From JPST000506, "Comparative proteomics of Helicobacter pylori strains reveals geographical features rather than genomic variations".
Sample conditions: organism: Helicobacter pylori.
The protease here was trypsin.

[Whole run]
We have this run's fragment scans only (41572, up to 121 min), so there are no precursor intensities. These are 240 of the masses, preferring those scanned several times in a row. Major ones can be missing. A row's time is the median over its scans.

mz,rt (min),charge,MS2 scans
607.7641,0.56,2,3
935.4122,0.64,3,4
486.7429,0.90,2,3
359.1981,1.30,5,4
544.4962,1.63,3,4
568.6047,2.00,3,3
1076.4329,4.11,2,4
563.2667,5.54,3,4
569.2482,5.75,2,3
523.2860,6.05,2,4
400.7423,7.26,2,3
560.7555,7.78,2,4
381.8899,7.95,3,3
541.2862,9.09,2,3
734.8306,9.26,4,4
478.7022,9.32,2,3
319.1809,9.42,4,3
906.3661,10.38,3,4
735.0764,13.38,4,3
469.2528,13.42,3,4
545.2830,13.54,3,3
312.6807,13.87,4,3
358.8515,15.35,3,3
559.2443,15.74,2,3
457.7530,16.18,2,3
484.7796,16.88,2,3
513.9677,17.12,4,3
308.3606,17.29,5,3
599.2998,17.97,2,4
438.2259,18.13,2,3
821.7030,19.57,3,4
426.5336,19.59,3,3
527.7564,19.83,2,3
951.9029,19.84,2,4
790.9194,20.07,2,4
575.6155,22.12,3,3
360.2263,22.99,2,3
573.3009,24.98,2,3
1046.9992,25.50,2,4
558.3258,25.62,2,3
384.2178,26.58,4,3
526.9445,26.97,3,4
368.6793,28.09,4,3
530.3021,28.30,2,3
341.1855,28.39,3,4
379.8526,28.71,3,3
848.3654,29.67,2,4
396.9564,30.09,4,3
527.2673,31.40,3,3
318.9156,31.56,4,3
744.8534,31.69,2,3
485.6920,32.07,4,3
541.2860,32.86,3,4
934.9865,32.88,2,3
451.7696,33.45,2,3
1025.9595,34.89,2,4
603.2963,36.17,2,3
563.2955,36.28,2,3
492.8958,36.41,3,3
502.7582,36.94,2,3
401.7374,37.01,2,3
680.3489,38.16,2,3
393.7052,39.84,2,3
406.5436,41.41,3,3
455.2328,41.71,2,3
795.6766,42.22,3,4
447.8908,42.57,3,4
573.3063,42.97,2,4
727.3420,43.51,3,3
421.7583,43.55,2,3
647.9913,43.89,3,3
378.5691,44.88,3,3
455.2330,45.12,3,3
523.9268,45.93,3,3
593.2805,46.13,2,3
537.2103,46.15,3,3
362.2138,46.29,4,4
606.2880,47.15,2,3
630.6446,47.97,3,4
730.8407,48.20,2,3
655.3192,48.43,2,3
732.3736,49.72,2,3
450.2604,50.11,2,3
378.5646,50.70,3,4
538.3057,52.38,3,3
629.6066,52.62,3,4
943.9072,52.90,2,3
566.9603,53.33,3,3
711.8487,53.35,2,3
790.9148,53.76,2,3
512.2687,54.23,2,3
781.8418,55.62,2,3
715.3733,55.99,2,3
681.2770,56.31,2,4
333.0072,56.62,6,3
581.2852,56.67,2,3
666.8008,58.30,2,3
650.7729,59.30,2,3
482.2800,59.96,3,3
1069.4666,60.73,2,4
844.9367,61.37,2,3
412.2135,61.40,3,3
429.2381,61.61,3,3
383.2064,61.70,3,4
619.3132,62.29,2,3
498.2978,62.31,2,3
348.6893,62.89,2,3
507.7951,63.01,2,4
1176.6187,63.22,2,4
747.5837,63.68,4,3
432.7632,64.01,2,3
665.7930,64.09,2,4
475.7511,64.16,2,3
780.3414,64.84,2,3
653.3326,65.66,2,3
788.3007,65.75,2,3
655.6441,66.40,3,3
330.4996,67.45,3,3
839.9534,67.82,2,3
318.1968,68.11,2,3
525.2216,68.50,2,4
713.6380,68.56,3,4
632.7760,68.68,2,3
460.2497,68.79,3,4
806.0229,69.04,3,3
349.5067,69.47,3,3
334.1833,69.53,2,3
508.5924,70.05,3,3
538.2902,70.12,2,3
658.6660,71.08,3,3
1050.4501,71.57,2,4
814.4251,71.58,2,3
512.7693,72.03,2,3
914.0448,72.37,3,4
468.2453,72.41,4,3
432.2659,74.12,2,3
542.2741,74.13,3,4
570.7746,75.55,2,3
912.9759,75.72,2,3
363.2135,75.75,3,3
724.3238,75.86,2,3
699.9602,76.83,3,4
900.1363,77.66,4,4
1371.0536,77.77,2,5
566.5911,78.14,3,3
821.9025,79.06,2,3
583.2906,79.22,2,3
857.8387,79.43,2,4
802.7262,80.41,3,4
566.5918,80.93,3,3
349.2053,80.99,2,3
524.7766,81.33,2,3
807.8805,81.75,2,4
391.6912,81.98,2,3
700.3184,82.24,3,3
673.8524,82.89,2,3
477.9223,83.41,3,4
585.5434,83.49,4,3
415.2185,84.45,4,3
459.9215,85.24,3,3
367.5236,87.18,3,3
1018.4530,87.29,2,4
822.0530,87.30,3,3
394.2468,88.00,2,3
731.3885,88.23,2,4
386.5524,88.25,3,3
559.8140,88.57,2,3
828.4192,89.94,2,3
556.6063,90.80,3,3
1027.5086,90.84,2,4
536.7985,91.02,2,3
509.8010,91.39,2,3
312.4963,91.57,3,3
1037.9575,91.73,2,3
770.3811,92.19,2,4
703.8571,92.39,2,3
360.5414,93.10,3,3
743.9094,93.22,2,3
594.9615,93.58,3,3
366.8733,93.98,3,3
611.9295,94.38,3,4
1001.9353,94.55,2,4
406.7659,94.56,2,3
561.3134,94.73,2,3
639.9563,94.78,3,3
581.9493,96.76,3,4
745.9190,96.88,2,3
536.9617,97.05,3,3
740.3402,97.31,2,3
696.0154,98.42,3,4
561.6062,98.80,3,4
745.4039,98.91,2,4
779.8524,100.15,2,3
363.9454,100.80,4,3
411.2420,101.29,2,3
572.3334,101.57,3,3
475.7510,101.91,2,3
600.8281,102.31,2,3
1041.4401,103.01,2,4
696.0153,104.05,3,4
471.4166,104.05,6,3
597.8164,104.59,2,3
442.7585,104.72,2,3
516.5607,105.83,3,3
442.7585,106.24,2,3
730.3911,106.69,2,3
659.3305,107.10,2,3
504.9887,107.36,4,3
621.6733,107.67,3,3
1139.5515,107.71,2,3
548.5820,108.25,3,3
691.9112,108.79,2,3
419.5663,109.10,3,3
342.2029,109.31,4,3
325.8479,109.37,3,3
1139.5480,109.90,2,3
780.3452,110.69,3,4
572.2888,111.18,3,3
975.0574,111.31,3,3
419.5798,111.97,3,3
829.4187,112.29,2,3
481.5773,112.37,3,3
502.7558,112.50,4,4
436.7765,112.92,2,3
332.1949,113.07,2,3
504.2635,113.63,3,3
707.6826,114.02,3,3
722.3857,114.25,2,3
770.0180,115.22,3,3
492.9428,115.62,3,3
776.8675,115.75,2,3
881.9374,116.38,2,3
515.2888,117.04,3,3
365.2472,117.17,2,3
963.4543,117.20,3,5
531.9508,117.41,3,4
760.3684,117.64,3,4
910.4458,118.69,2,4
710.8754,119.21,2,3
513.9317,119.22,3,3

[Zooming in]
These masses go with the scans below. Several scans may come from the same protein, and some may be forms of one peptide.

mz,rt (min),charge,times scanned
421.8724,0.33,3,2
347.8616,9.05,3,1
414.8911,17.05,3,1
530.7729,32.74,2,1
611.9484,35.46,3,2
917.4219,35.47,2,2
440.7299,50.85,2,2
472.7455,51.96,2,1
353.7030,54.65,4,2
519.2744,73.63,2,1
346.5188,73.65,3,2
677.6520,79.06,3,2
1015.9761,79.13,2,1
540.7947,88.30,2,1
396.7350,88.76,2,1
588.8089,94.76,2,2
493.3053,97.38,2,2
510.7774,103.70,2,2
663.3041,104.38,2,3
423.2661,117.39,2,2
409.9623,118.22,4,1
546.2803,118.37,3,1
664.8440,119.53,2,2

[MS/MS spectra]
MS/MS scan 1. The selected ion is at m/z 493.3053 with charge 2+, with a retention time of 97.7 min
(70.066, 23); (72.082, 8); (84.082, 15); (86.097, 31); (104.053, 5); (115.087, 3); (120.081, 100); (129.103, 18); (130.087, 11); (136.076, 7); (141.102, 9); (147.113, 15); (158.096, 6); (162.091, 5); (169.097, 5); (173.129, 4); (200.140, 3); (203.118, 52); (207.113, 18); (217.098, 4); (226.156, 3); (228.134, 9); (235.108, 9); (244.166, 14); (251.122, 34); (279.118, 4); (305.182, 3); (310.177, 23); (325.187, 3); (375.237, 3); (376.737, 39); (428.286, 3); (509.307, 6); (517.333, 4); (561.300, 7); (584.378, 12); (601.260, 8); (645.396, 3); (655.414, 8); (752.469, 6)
Ions assigned: 72.082 imm(V); 84.082 imm(K-NH3); 86.097 imm(L/I); 129.103 y1-H2O; 130.087 y1-NH3; 147.113 y1; 200.140 a2; 228.134 b2; 305.182 y3; 517.333 y5; 645.396 y6
Sequence: LNIQVISAK
Confidence: 99%
Other contenders: -
Protein: a variant or close relative of Signal recognition particle receptor FtsY (ftsY, Q9ZL80)
Likely co-fragmented peptide: FSPAGVLAPK/2 at m/z 493.79, with 235.108 b2; 244.166 y2; 428.286 y4; 584.378 y6; 655.414 y7; 752.469 y8

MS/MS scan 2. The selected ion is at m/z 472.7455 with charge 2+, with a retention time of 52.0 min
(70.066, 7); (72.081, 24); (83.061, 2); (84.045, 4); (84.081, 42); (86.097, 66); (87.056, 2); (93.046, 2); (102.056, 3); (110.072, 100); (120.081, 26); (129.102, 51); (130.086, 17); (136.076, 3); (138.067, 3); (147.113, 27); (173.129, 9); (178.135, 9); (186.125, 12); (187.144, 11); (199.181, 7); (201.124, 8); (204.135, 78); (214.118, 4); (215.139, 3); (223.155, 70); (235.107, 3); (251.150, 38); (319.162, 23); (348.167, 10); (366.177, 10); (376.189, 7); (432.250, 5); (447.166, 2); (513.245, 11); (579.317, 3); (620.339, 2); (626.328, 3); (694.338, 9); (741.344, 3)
Ions assigned: -
Sequence: not identified

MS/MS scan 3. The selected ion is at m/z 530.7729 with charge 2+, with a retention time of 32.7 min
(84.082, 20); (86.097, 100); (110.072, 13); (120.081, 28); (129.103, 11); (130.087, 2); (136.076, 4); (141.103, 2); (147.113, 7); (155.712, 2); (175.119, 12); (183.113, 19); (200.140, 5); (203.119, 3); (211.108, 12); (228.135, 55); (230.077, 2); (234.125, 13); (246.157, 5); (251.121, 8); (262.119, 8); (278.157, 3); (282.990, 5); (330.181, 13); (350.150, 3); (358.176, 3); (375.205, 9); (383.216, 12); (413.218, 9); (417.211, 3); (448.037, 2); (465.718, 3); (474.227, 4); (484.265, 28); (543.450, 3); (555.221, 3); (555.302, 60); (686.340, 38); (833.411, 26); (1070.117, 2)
Ions assigned: 86.097 imm(L/I); 110.072 imm(H); 120.081 imm(F); 175.119 y1; 200.140 a2; 211.108 b2-NH3; 228.135 b2; 234.125 y4-NH3++; 246.157 y2; 262.119 internal NF; 278.157 y5++; 358.176 b3-NH3; 375.205 b3; 383.216 y3; 417.211 y7++; 465.718 y8-NH3++; 474.227 y8++; 484.265 y4; 555.302 y5; 686.340 y6; 833.411 y7
Sequence: INFMATHAR
Confidence: 99%
Other contenders: -
Protein: 3,4-dihydroxy-2-butanone 4-phosphate synthase (ribB, A0A7K1P0M6)

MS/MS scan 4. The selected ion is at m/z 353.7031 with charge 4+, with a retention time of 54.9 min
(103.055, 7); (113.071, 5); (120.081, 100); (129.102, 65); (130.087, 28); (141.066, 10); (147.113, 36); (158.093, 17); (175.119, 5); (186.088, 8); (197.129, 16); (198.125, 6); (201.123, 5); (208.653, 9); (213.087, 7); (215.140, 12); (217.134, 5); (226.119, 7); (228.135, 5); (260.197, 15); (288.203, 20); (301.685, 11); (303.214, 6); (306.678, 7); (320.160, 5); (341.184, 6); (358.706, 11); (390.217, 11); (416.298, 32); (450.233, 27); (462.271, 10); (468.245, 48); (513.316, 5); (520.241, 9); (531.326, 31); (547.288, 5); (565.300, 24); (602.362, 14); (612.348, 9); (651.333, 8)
Ions assigned: 129.102 y1-H2O; 130.087 y1-NH3; 147.113 y1; 208.653 y3++; 215.140 a2; 301.685 y5++; 303.214 y2; 341.184 internal KDP; 358.706 y6++; 416.298 y3; 468.245 b4-H2O; 513.316 y4-H2O; 531.326 y4; 565.300 b5-H2O; 602.362 y5
Sequence: EIKDPLNADLRK
Confidence: 99%
Other contenders: -
Protein: Bifunctional protein HldE (rfaE1, A0ABD7CCD4)

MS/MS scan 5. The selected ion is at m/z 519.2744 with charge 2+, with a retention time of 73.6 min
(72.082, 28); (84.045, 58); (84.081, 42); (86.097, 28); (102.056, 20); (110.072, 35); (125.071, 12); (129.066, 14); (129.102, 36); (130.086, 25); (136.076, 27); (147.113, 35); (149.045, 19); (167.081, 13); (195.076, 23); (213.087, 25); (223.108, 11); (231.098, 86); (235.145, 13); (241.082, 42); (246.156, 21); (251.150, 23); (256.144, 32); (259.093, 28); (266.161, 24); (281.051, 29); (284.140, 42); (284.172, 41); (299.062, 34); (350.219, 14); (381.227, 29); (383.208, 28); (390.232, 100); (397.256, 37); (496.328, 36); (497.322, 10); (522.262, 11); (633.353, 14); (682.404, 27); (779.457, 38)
Ions assigned: 72.082 imm(V); 84.045 imm(E-H2O); 84.081 imm(K-NH3); 86.097 imm(L/I); 102.056 a1; 110.072 imm(H); 129.102 y1-H2O; 130.086 y1-NH3; 147.113 y1; 231.098 a2; 241.082 b2-H2O; 251.150 internal LH; 256.144 internal PW-CO; 259.093 b2; 266.161 y2-H2O; 284.140 internal PW; 284.172 y2; 350.219 internal VLH; 383.208 internal PWV; 390.232 y6++; 397.256 y3; 496.328 y4; 633.353 internal PWVLH; 682.404 y5; 779.457 y6
Sequence: EEPWVLHK
Confidence: 99%
Other contenders: -
Protein: Methionine--tRNA ligase (metG, P56127)

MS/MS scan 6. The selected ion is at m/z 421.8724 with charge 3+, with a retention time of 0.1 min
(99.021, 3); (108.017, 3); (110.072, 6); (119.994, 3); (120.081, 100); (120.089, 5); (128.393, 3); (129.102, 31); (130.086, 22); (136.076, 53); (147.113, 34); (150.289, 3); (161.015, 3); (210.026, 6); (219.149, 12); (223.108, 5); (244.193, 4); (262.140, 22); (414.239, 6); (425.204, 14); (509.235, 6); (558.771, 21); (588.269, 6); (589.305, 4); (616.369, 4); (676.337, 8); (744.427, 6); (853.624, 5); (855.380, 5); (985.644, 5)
Ions assigned: 120.081 imm(F); 129.102 y1-H2O; 130.086 y1-NH3; 136.076 imm(Y); 147.113 y1; 219.149 a2; 262.140 y2; 425.204 y3; 509.235 y8++; 558.771 y9++; 588.269 y4; 589.305 b5; 676.337 b6
Sequence: FVRGESYYDK
Confidence: 99%
Other contenders: -
Protein: Signal recognition particle receptor FtsY (ftsY, Q9ZL80)

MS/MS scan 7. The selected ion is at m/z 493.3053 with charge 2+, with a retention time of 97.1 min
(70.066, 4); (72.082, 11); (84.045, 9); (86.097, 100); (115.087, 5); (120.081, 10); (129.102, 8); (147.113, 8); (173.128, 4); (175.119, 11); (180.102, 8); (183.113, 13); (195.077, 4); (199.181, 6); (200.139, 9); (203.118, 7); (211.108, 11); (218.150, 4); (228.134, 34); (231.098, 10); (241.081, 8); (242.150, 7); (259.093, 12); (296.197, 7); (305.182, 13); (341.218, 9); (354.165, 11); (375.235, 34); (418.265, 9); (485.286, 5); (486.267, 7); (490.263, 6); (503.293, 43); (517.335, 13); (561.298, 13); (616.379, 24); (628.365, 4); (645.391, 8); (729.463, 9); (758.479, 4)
Same precursor as scan 1. Shared peaks include scan 1's b2, y1, y3, y5 and y6.
Ions assigned: 72.082 imm(V); 84.045 imm(Q-NH3); 86.097 imm(L/I); 129.102 y1-H2O; 147.113 y1; 200.139 a2; 211.108 b2-NH3; 218.150 y2; 228.134 b2; 242.150 internal IQ; 305.182 y3; 341.218 b3; 418.265 y4; 517.335 y5; 628.365 y6-NH3; 645.391 y6; 758.479 y7
Sequence: LNIQVISAK
Confidence: 99%
Other contenders: -
Protein: a variant or close relative of Signal recognition particle receptor FtsY (ftsY, Q9ZL80)
Likely co-fragmented peptide: EELLQSIR/2 at m/z 494.28, with 175.119 y1; 259.093 b2; 375.235 y3; 503.293 y4; 616.379 y5; 729.463 y6

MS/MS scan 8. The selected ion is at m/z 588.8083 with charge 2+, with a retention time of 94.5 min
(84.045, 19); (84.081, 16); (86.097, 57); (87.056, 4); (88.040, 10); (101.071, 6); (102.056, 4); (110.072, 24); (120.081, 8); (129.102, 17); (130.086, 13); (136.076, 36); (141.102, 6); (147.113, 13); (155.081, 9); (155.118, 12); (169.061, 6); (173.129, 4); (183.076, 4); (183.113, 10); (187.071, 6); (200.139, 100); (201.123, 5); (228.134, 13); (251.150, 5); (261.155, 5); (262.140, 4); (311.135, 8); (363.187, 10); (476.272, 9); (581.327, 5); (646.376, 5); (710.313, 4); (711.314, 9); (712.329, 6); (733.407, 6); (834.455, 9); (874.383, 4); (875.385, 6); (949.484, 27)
Ions assigned: 84.081 imm(K-NH3); 86.097 imm(L/I); 87.056 a1; 88.040 imm(D); 129.102 y1-H2O; 130.086 y1-NH3; 147.113 y1; 200.139 a2; 228.134 b2; 262.140 y2; 363.187 y3; 476.272 y4; 646.376 y6; 733.407 y7; 834.455 y8; 949.484 y9
Sequence: NIDTSGILTDK
Confidence: 99%
Other contenders: -
Protein: Bifunctional protein HldE (rfaE1, A0ABD7CCD4)

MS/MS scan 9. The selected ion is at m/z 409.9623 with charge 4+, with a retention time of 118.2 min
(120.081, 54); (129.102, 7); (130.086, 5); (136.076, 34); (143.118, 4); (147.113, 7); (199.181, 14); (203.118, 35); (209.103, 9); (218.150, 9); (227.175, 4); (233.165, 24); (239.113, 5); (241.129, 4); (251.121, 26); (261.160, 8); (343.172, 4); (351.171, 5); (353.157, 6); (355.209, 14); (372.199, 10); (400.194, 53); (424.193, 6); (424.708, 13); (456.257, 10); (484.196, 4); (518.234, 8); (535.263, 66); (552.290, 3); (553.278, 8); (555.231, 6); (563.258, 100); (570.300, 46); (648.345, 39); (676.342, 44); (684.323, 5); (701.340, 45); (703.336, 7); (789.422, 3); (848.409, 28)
Ions assigned: 120.081 imm(F); 129.102 y1-H2O; 130.086 y1-NH3; 136.076 imm(Y); 147.113 y1; 199.181 internal LI-CO; 209.103 internal HA; 218.150 y2; 227.175 internal LI; 233.165 internal IF-CO; 239.113 internal TH; 261.160 internal IF; 343.172 b3; 351.171 y6++; 353.157 internal NTH; 355.209 y3; 372.199 a4; 400.194 b4; 424.193 internal NTHA; 424.708 y7++; 456.257 y4; 484.196 internal MNTH; 535.263 a5; 552.290 y5-H2O; 553.278 y5-NH3; 563.258 b5; 570.300 y5; 648.345 a6; 676.342 b6; 701.340 y6; 789.422 b7; 848.409 y7
Sequence: REGGYLIFMNTHAK
Confidence: 99%
Other contenders: -
Protein: 3,4-dihydroxy-2-butanone 4-phosphate synthase (ribB, A0A7K1P0M6)

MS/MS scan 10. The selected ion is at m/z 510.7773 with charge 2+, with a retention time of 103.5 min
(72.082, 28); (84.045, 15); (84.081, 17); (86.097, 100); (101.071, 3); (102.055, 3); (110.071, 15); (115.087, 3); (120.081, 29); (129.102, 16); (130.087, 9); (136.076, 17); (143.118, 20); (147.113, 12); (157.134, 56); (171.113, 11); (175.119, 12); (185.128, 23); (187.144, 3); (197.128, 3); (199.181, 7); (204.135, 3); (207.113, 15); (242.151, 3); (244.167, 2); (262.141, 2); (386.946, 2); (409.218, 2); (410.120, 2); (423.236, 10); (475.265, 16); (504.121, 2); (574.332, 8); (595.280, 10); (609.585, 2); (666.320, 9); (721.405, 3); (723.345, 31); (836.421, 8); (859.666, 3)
Ions assigned: 86.097 imm(L/I); 120.081 imm(F); 143.118 internal LG-CO; 157.134 a2; 171.113 internal LG; 175.119 y1; 185.128 b2; 242.151 internal LGA; 423.236 y3; 475.265 y9++; 595.280 y5; 666.320 y6; 723.345 y7; 836.421 y8
Sequence: ALLGAGDTFR
Confidence: 99%
Other contenders: -
Protein: Signal recognition particle receptor FtsY (ftsY, Q9ZL80)

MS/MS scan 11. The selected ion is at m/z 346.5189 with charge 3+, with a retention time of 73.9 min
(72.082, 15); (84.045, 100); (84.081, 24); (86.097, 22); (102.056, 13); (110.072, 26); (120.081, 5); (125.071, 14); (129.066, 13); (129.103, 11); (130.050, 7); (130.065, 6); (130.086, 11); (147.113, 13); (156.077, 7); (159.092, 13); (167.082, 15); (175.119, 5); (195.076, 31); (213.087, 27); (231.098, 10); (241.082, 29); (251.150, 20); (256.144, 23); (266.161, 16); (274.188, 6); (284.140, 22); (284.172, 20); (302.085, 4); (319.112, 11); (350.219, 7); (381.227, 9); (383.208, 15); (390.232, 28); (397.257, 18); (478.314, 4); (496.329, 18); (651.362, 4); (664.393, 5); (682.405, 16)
Same neutral mass as scan 5, at another charge and at about the same time. The peaks in common include scan 5's y1, y2, y3, y4, y5 and y6++.
Ions assigned: 72.082 imm(V); 84.045 imm(E-H2O); 84.081 imm(K-NH3); 86.097 imm(L/I); 102.056 a1; 110.072 imm(H); 129.103 y1-H2O; 130.086 y1-NH3; 147.113 y1; 159.092 imm(W); 231.098 a2; 241.082 b2-H2O; 266.161 y2-H2O; 284.172 y2; 350.219 internal VLH; 383.208 internal PWV; 390.232 y6++; 397.257 y3; 478.314 y4-H2O; 496.329 y4; 682.405 y5
Sequence: EEPWVLHK
Confidence: 99%
Other contenders: -
Protein: Methionine--tRNA ligase (metG, P56127)

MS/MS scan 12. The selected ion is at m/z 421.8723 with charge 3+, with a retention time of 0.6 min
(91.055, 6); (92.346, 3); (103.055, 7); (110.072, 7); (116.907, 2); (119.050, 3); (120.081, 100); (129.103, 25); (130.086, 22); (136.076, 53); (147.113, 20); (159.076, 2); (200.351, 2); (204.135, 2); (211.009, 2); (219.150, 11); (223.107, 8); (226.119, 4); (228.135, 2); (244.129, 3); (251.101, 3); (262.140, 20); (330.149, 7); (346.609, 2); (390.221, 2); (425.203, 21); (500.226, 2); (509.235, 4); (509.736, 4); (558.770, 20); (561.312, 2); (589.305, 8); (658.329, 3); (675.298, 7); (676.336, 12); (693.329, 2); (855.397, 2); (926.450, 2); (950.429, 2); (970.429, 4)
The same precursor as scan 6. The peaks in common include that scan's b5, b6, y1, y2, y3, y8++ and y9++.
Ions assigned: 120.081 imm(F); 129.103 y1-H2O; 130.086 y1-NH3; 136.076 imm(Y); 147.113 y1; 219.150 a2; 223.107 internal SY-CO; 244.129 y2-H2O; 251.101 internal SY; 262.140 y2; 425.203 y3; 500.226 y8-H2O++; 509.235 y8++; 509.736 y8++ M+1; 558.770 y9++; 561.312 a5; 589.305 b5; 658.329 b6-H2O; 675.298 y5; 676.336 b6
Sequence: FVRGESYYDK
Confidence: 99%
Other contenders: -
Protein: Signal recognition particle receptor FtsY (ftsY, Q9ZL80)

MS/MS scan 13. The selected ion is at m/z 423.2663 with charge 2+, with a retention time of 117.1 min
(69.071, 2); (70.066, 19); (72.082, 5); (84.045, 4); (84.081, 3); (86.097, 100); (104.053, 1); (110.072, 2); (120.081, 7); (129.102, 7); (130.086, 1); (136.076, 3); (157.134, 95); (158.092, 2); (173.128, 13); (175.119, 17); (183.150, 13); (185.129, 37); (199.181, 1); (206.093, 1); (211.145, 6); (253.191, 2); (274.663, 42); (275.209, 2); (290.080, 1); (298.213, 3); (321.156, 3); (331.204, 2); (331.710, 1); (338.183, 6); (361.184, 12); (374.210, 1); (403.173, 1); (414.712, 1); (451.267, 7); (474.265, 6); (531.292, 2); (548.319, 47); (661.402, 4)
Ions assigned: 70.066 imm(P); 86.097 imm(L/I); 136.076 imm(Y); 157.134 a2; 158.092 y1-NH3; 175.119 y1; 183.150 internal LP-CO; 185.129 b2; 211.145 internal LP; 274.663 y4++; 298.213 b3; 321.156 y2-NH3; 331.204 y5++; 338.183 y2; 374.210 internal PIY; 451.267 y3; 531.292 y4-NH3; 548.319 y4; 661.402 y5
Sequence: AILPIYR
Confidence: 98%
Other contenders: -
Protein: a variant or close relative of Methionine--tRNA ligase (metG, P56127)

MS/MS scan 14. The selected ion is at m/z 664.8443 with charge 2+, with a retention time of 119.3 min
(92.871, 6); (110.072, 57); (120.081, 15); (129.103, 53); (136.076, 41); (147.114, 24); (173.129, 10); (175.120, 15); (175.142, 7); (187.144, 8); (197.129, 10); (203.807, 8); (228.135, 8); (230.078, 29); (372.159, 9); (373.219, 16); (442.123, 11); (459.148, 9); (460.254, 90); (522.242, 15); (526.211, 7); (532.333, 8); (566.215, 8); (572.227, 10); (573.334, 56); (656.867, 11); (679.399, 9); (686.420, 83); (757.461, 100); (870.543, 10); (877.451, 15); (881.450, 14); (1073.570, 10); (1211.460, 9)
Ions assigned: 175.120 y1; 228.135 internal NL; 230.078 b2; 373.219 y3; 442.123 b4-NH3; 459.148 b4; 460.254 y4; 572.227 b5; 573.334 y5; 686.420 y6; 757.461 y7; 870.543 y8
Sequence: DNDNLALISPTR
Confidence: 99%
Other contenders: -
Protein: a variant or close relative of Methionine--tRNA ligase (metG, P56127)

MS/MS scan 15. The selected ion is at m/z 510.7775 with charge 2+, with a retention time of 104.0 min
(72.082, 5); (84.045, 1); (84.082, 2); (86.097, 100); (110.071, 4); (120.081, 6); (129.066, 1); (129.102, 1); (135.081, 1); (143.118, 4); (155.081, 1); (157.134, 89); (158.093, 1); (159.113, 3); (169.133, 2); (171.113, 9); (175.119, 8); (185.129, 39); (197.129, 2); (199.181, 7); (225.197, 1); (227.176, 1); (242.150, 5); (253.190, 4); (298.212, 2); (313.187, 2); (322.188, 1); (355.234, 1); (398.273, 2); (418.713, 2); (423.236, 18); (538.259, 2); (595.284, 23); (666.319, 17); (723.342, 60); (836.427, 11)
The same precursor as scan 10. Recurring here: that scan's b2, y1, y3, y5, y6, y7 and y8.
Ions assigned: 86.097 imm(L/I); 120.081 imm(F); 129.066 internal GA; 143.118 internal LG-CO; 157.134 a2; 158.093 y1-NH3; 171.113 internal LG; 175.119 y1; 185.129 b2; 199.181 internal LL-CO; 227.176 internal LL; 242.150 internal LGA; 298.212 b3; 322.188 y2; 355.234 b4; 418.713 y8++; 423.236 y3; 538.259 y4; 595.284 y5; 666.319 y6; 723.342 y7; 836.427 y8
Sequence: ALLGAGDTFR
Confidence: 99%
Other contenders: -
Protein: Signal recognition particle receptor FtsY (ftsY, Q9ZL80)

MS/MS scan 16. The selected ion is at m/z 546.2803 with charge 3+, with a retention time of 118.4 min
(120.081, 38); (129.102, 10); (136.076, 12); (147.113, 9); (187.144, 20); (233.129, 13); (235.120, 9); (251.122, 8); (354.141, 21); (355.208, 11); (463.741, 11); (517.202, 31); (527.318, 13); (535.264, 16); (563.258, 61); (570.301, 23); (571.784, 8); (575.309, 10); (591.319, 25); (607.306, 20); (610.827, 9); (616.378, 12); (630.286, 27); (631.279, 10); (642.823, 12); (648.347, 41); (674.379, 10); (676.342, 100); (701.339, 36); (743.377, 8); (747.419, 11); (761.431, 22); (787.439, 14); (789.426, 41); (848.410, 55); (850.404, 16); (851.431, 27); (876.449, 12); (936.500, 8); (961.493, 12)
Same neutral mass as scan 9, at another charge and at about the same time. The peaks in common include that scan's b5, b6, b7, y1, y3, y5, y6 and y7.
Ions assigned: 120.081 imm(F); 129.102 y1-H2O; 136.076 imm(Y); 147.113 y1; 355.208 y3; 535.264 a5; 563.258 b5; 570.301 y5; 648.347 a6; 676.342 b6; 701.339 y6; 761.431 a7; 789.426 b7; 848.410 y7; 936.500 b8; 961.493 y8
Sequence: REGGYLIFMNTHAK
Confidence: 99%
Other contenders: -
Protein: 3,4-dihydroxy-2-butanone 4-phosphate synthase (ribB, A0A7K1P0M6)
Likely co-fragmented peptide: DTHYLLGTAAGPHPYPTM[Oxidation]VK/4 at m/z 547.02, with 354.141 b3; 517.202 b4; 591.319 y5; 630.286 b5; 743.377 b6; 851.431 y7

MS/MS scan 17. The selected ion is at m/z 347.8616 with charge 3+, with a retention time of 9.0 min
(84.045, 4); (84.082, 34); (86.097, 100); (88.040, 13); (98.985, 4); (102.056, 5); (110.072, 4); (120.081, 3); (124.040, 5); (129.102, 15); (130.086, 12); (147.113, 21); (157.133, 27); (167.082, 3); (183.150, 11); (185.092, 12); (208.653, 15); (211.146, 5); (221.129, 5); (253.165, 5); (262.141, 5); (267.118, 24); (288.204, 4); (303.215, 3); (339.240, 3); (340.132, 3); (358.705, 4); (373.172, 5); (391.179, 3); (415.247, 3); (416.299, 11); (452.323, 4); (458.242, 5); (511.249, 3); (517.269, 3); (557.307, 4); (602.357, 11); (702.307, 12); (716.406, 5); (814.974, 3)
Compared with scan 4, this peptide measures about 370.22 Da lighter. Recurring here: that scan's y1, y2, y3, y3++, y5 and y6++.
Ions assigned: 84.082 imm(K-NH3); 86.097 imm(L/I); 88.040 a1; 129.102 y1-H2O; 130.086 y1-NH3; 147.113 y1; 183.150 internal PL-CO; 185.092 a2; 208.653 y3++; 211.146 internal PL; 303.215 y2; 358.705 y6++; 415.247 y7++; 416.299 y3; 511.249 b5; 602.357 y5; 716.406 y6
Sequence: DPLNADLRK
Confidence: 99%
Other contenders: -
Protein: Bifunctional protein HldE (rfaE1, A0ABD7CCD4)

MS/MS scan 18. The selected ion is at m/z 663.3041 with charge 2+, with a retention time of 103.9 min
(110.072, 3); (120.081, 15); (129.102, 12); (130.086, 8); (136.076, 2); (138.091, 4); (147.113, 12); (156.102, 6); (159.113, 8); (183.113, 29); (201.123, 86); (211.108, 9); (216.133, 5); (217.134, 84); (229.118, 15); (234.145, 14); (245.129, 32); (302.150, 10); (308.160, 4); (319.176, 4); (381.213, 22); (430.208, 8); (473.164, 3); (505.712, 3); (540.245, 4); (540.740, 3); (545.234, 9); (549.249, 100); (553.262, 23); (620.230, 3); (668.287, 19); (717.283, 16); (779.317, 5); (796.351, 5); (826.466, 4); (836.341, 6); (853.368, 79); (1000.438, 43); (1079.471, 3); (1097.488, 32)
Ions assigned: 120.081 imm(F); 129.102 y1-H2O; 130.086 y1-NH3; 147.113 y1; 201.123 a2; 211.108 b2-H2O; 216.133 y2-H2O; 217.134 internal PF-CO; 229.118 b2; 234.145 y2; 245.129 internal PF; 302.150 internal PFG; 308.160 b3-H2O; 381.213 y3; 430.208 internal PFGQ; 540.245 y10-H2O++; 540.740 y10-NH3++; 545.234 internal PFGQD; 549.249 y10++; 553.262 y5; 668.287 y6; 779.317 y7-NH3; 796.351 y7; 836.341 y8-NH3; 853.368 y8; 1000.438 y9; 1079.471 y10-H2O; 1097.488 y10
Sequence: EVPFGQDGDFSK
Confidence: 99%
Other contenders: -
Protein: Methionine--tRNA ligase (metG, P56127)

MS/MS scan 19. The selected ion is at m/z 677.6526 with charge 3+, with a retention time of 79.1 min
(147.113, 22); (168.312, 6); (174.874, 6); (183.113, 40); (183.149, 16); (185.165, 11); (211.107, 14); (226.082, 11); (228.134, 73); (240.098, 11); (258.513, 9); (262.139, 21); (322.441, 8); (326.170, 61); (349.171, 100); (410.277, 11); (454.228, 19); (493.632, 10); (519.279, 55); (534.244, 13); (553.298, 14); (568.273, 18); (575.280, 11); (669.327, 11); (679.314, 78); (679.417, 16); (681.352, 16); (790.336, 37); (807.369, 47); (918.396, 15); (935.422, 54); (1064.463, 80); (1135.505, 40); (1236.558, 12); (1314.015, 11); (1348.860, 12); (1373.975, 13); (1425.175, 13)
Ions assigned: 147.113 y1; 211.107 b2-NH3; 228.134 b2; 262.139 y2; 326.170 internal PLD; 349.171 y3; 454.228 internal PLDQ; 519.279 y5; 553.298 b5; 568.273 internal PLDQN; 679.314 y6; 681.352 b6; 790.336 y7-NH3; 807.369 y7; 918.396 y8-NH3; 935.422 y8; 1064.463 y9; 1135.505 y10; 1236.558 y11
Sequence: INPLDQNTAEQQC[Carbamidomethyl]GISDK
Confidence: 99%
Other contenders: -
Protein: Sodium:calcium antiporter (C2842_02805, A0AAC8SAQ3)

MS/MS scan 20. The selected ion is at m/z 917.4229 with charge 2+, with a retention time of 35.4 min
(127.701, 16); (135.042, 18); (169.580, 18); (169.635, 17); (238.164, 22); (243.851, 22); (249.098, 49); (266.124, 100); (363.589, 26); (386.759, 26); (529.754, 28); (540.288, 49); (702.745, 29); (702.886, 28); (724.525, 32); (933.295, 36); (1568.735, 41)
Ions assigned: 249.098 b2-NH3; 266.124 b2; 540.288 y4; 1568.735 y12
Sequence: HQTQC[Carbamidomethyl]YTFLDHQQK
Confidence: 60%
Other contenders: another sequence or form 40%
Protein: 3,4-dihydroxy-2-butanone 4-phosphate synthase (ribB, A0A7K1P0M6), if the peptide is right

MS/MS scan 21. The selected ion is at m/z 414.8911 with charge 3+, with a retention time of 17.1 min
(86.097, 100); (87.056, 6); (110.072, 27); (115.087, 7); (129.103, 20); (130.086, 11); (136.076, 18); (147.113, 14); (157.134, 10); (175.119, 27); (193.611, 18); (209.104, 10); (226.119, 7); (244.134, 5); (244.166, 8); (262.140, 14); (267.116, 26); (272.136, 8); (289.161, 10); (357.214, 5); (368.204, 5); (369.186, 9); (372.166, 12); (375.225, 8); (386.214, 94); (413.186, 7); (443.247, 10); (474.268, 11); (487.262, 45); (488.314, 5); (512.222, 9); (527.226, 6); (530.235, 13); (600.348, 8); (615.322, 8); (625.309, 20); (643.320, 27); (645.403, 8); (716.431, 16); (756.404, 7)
Ions assigned: 86.097 imm(L/I); 87.056 imm(N); 110.072 imm(H); 136.076 imm(Y); 175.119 y1; 193.611 y3++; 209.104 internal AH; 244.134 y4++; 272.136 y2-NH3; 289.161 y2; 357.214 y6++; 368.204 y3-H2O; 369.186 y3-NH3; 372.166 b3; 386.214 y3; 487.262 y4; 512.222 b5-H2O; 530.235 b5; 600.348 y5; 615.322 a6; 625.309 b6-H2O; 643.320 b6; 756.404 b7
Sequence: YAHASLITPNR
Confidence: 99%
Other contenders: -
Protein: Bifunctional protein HldE (rfaE1, A0ABD7CCD4)

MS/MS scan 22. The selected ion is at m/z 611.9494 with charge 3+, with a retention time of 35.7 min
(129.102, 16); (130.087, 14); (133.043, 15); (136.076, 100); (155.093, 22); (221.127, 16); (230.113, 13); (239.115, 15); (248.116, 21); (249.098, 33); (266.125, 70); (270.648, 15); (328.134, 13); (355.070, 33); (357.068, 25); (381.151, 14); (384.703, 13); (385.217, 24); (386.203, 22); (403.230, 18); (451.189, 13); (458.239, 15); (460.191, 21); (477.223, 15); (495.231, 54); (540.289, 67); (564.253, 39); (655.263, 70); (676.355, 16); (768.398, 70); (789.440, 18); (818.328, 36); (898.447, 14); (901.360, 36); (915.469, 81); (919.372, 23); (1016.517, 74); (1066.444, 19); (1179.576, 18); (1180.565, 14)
Ions assigned: 129.102 y1-H2O; 130.087 y1-NH3; 133.043 imm(C(cam)); 136.076 imm(Y); 230.113 internal QT; 239.115 b4-H2O++; 248.116 b4++; 249.098 b2-NH3; 266.125 b2; 270.648 y4++; 328.134 b5++; 381.151 internal DHQ; 384.703 y6++; 385.217 y3-H2O; 386.203 y3-NH3; 403.230 y3; 451.189 b7-H2O++; 458.239 y7++; 460.191 b7++; 477.223 b4-H2O; 495.231 b4; 540.289 y4; 655.263 b5; 768.398 y6; 818.328 b6; 898.447 y7-NH3; 901.360 b7-H2O; 915.469 y7; 919.372 b7; 1016.517 y8; 1066.444 b8; 1179.576 y9
Sequence: HQTQC[Carbamidomethyl]YTFLDHQQK
Confidence: 99%
Other contenders: -
Protein: 3,4-dihydroxy-2-butanone 4-phosphate synthase (ribB, A0A7K1P0M6)

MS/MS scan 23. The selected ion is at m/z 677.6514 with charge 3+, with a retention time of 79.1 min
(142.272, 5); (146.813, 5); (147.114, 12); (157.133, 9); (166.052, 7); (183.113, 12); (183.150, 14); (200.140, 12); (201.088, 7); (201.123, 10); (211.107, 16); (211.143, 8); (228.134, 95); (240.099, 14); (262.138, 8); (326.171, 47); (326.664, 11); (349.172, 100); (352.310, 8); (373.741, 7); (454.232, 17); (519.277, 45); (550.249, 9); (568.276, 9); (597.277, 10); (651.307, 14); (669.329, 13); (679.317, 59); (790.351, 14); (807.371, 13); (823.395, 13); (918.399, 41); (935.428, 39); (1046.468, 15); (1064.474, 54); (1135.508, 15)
Same precursor as scan 19 and at about the same time. Shared peaks include that scan's y2, y3, y5, y6, y7, y8, y9 and y10.
Ions assigned: 147.114 y1; 183.113 internal IS-H2O; 183.150 internal PL-CO; 200.140 a2; 201.088 internal AE; 201.123 internal IS; 211.107 b2-NH3; 211.143 internal PL; 228.134 b2; 262.138 y2; 326.171 internal PLD; 349.172 y3; 454.232 internal PLDQ; 519.277 y5; 568.276 internal PLDQN; 679.317 y6; 790.351 y7-NH3; 807.371 y7; 918.399 y8-NH3; 935.428 y8; 1046.468 y9-H2O; 1064.474 y9; 1135.508 y10
Sequence: INPLDQNTAEQQC[Carbamidomethyl]GISDK
Confidence: 99%
Other contenders: -
Protein: Sodium:calcium antiporter (C2842_02805, A0AAC8SAQ3)

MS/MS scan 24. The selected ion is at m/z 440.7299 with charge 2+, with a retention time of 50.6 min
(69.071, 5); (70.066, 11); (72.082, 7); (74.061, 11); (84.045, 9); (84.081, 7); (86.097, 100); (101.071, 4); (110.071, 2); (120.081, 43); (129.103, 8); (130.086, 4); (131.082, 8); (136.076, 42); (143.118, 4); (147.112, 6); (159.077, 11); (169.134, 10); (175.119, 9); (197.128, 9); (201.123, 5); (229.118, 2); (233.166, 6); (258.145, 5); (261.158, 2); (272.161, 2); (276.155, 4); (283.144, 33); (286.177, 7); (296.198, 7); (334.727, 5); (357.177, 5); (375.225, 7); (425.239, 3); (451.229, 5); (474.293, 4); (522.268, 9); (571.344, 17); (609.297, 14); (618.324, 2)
Ions assigned: 74.061 a1; 84.045 imm(E-H2O); 86.097 imm(L/I); 120.081 imm(F); 131.082 a2; 159.077 b2; 175.119 y1; 201.123 internal IS; 258.145 internal GIS; 272.161 b3; 451.229 y3; 522.268 y4; 609.297 y5
Sequence: TGISAFER
Confidence: 98%
Other contenders: -
Protein: 3,4-dihydroxy-2-butanone 4-phosphate synthase (ribB, A0A7K1P0M6)

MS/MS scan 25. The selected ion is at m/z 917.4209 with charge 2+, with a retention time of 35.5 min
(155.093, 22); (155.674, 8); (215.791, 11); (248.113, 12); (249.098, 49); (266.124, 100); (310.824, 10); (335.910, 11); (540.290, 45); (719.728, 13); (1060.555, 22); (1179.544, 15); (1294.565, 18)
Ions assigned: 248.113 b2-H2O; 249.098 b2-NH3; 266.124 b2; 540.290 y4; 1179.544 b9; 1294.565 b10
Sequence: HQTQC[Carbamidomethyl]YTFLDHQQK
Confidence: 60%
Other contenders: another sequence or form 40%
Protein: 3,4-dihydroxy-2-butanone 4-phosphate synthase (ribB, A0A7K1P0M6), if the peptide is right

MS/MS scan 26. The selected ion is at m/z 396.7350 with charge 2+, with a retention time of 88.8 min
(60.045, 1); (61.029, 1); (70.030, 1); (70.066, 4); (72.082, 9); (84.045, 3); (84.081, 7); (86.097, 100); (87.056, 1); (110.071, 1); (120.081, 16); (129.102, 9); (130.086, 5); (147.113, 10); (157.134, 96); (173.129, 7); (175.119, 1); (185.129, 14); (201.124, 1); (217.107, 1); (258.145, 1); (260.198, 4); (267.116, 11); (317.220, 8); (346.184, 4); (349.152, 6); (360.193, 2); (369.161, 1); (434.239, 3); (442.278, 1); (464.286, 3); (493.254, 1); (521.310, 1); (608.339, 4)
Ions assigned: 60.045 imm(S); 84.081 imm(K-NH3); 86.097 imm(L/I); 120.081 imm(F); 129.102 y1-H2O; 130.086 y1-NH3; 147.113 y1; 157.134 a2; 173.129 internal LS-CO; 185.129 b2; 201.124 internal LS; 258.145 internal LSG; 260.198 y2; 317.220 y3; 349.152 internal SGFG; 464.286 y4; 521.310 y5; 608.339 y6
Sequence: ALSGFGLK
Confidence: 99%
Other contenders: -
Protein: 3,4-dihydroxy-2-butanone 4-phosphate synthase (ribB, A0A7K1P0M6)

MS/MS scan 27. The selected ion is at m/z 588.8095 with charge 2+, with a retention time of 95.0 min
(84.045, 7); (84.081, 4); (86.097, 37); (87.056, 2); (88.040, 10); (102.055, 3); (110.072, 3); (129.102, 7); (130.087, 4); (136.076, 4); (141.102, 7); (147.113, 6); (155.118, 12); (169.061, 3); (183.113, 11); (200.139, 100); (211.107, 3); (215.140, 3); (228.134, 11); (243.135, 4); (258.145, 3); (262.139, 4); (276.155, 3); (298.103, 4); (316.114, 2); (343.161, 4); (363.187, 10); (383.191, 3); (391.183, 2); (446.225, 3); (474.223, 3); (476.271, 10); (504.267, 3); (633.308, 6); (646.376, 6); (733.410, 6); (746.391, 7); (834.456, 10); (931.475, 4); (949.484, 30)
Same precursor as scan 8. Recurring here: that scan's y1, y2, y3, y4, y6, y7, y8 and y9.
Ions assigned: 84.081 imm(K-NH3); 86.097 imm(L/I); 87.056 a1; 88.040 imm(D); 129.102 y1-H2O; 130.087 y1-NH3; 147.113 y1; 200.139 a2; 211.107 b2-NH3; 215.140 internal LT; 228.134 b2; 258.145 internal SGI; 262.139 y2; 343.161 b3; 363.187 y3; 476.271 y4; 646.376 y6; 733.410 y7; 834.456 y8; 931.475 y9-H2O; 949.484 y9
Sequence: NIDTSGILTDK
Confidence: 99%
Other contenders: -
Protein: Bifunctional protein HldE (rfaE1, A0ABD7CCD4)

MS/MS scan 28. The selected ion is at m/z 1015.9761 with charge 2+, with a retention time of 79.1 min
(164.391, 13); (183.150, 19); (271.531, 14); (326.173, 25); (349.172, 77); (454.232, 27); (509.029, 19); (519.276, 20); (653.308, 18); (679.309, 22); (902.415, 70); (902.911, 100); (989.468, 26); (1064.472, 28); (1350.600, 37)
The same neutral mass as scan 19, in a different charge state and at about the same time. The peaks in common include scan 19's y3, y5, y6 and y9.
Ions assigned: 326.173 internal PLD; 349.172 y3; 454.232 internal PLDQ; 519.276 y5; 679.309 y6; 902.415 y16++; 902.911 y16++ M+1; 1064.472 y9; 1350.600 y12
Sequence: INPLDQNTAEQQC[Carbamidomethyl]GISDK
Confidence: 90%
Other contenders: -
Protein: Sodium:calcium antiporter (C2842_02805, A0AAC8SAQ3)

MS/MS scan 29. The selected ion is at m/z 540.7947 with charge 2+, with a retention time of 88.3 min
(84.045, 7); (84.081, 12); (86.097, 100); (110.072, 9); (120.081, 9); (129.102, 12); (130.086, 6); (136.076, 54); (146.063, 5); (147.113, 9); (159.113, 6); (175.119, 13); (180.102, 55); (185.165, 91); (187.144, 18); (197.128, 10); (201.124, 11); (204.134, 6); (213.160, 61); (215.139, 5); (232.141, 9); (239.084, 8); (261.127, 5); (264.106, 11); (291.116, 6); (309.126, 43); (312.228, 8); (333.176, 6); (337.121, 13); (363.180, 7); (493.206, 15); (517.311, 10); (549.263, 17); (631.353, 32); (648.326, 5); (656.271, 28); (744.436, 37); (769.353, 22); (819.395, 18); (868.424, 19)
Ions assigned: 84.045 imm(E-H2O); 84.081 imm(K-NH3); 86.097 imm(L/I); 129.102 y1-H2O; 130.086 y1-NH3; 136.076 imm(Y); 147.113 y1; 185.165 a2; 204.134 y2; 213.160 b2; 312.228 b3; 333.176 y3; 493.206 y4; 656.271 y5; 769.353 y6; 868.424 y7
Sequence: VLVLYC[Carbamidomethyl]EGK
Confidence: 90%
Other contenders: -
Protein: Sodium:calcium antiporter (C2842_02805, A0AAC8SAQ3)
Likely co-fragmented peptide: LM[Oxidation]GNVWMGR/2 at m/z 540.26, with 175.119 y1; 232.141 y2; 261.127 b2; 363.180 y3; 549.263 y4; 648.326 y5; 819.395 y7

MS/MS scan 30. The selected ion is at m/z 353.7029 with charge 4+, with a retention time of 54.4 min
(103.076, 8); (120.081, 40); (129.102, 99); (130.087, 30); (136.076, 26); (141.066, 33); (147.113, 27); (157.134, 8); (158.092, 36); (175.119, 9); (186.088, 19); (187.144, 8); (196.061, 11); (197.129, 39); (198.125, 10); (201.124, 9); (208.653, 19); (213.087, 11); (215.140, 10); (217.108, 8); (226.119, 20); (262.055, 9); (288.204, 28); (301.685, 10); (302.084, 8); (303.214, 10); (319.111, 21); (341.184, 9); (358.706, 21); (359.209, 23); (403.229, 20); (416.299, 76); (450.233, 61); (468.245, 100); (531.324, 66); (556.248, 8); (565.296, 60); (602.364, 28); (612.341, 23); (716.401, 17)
The same precursor as scan 4. Recurring here: scan 4's y1, y2, y3, y3++, y4, y5, y5++ and y6++.
Ions assigned: 129.102 y1-H2O; 130.087 y1-NH3; 147.113 y1; 158.092 internal NA-CO; 186.088 internal NA; 208.653 y3++; 213.087 internal DP; 215.140 a2; 301.685 y5++; 303.214 y2; 341.184 internal KDP; 358.706 y6++; 416.299 y3; 468.245 b4-H2O; 531.324 y4; 565.296 b5-H2O; 602.364 y5; 716.401 y6
Sequence: EIKDPLNADLRK
Confidence: 99%
Other contenders: -
Protein: Bifunctional protein HldE (rfaE1, A0ABD7CCD4)

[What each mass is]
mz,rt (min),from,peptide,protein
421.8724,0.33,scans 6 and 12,FVRGESYYDK,ftsY
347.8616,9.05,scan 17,DPLNADLRK,rfaE1
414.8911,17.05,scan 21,YAHASLITPNR,rfaE1
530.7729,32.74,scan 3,INFMATHAR,ribB
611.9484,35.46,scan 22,HQTQC[Carbamidomethyl]YTFLDHQQK,ribB
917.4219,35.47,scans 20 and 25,HQTQC[Carbamidomethyl]YTFLDHQQK (uncertain),"ribB, if the peptide is right"
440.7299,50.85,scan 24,TGISAFER,ribB
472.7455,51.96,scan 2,unlabelled,-
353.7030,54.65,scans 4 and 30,EIKDPLNADLRK,rfaE1
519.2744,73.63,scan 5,EEPWVLHK,metG
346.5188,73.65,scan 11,EEPWVLHK,metG
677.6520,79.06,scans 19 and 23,INPLDQNTAEQQC[Carbamidomethyl]GISDK,Sodium:calcium antiporter (A0AAC8SAQ3)
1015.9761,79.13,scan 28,INPLDQNTAEQQC[Carbamidomethyl]GISDK,Sodium:calcium antiporter (A0AAC8SAQ3)
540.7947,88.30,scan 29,VLVLYC[Carbamidomethyl]EGK,Sodium:calcium antiporter (A0AAC8SAQ3)
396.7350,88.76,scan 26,ALSGFGLK,ribB
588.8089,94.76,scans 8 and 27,NIDTSGILTDK,rfaE1
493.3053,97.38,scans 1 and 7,LNIQVISAK,a variant or close relative of ftsY
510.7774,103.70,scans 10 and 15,ALLGAGDTFR,ftsY
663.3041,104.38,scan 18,EVPFGQDGDFSK,metG
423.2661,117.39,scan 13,AILPIYR,a variant or close relative of metG
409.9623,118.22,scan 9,REGGYLIFMNTHAK,ribB
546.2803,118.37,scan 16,REGGYLIFMNTHAK,ribB
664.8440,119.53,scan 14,DNDNLALISPTR,a variant or close relative of metG

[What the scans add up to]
- Scans 1, 6, 7, 10, 12 and 15: 3 peptides of Signal recognition particle receptor FtsY (ftsY, Q9ZL80) or of its close relatives.
- Scans 3, 9, 16, 22, 24 and 26: 5 peptides of 3,4-dihydroxy-2-butanone 4-phosphate synthase (ribB, A0A7K1P0M6). These scans cover residues 45-53, 96-103, 220-233, 281-294 and 330-337 of its 344 residues. Scans 20 and 25 may belong here too.
- Scans 4, 8, 17, 21, 27 and 30: 4 peptides of Bifunctional protein HldE (rfaE1, A0ABD7CCD4). These scans cover residues 81-91, 114-125 and 182-192 of its 463 residues.
- Scans 5, 11, 13, 14 and 18: 4 peptides of Methionine--tRNA ligase (metG, P56127) or of its close relatives.
- Scans 19, 23, 28 and 29: 2 peptides of Sodium:calcium antiporter (C2842_02805, A0AAC8SAQ3). These scans cover residues 116-142 of its 237 residues.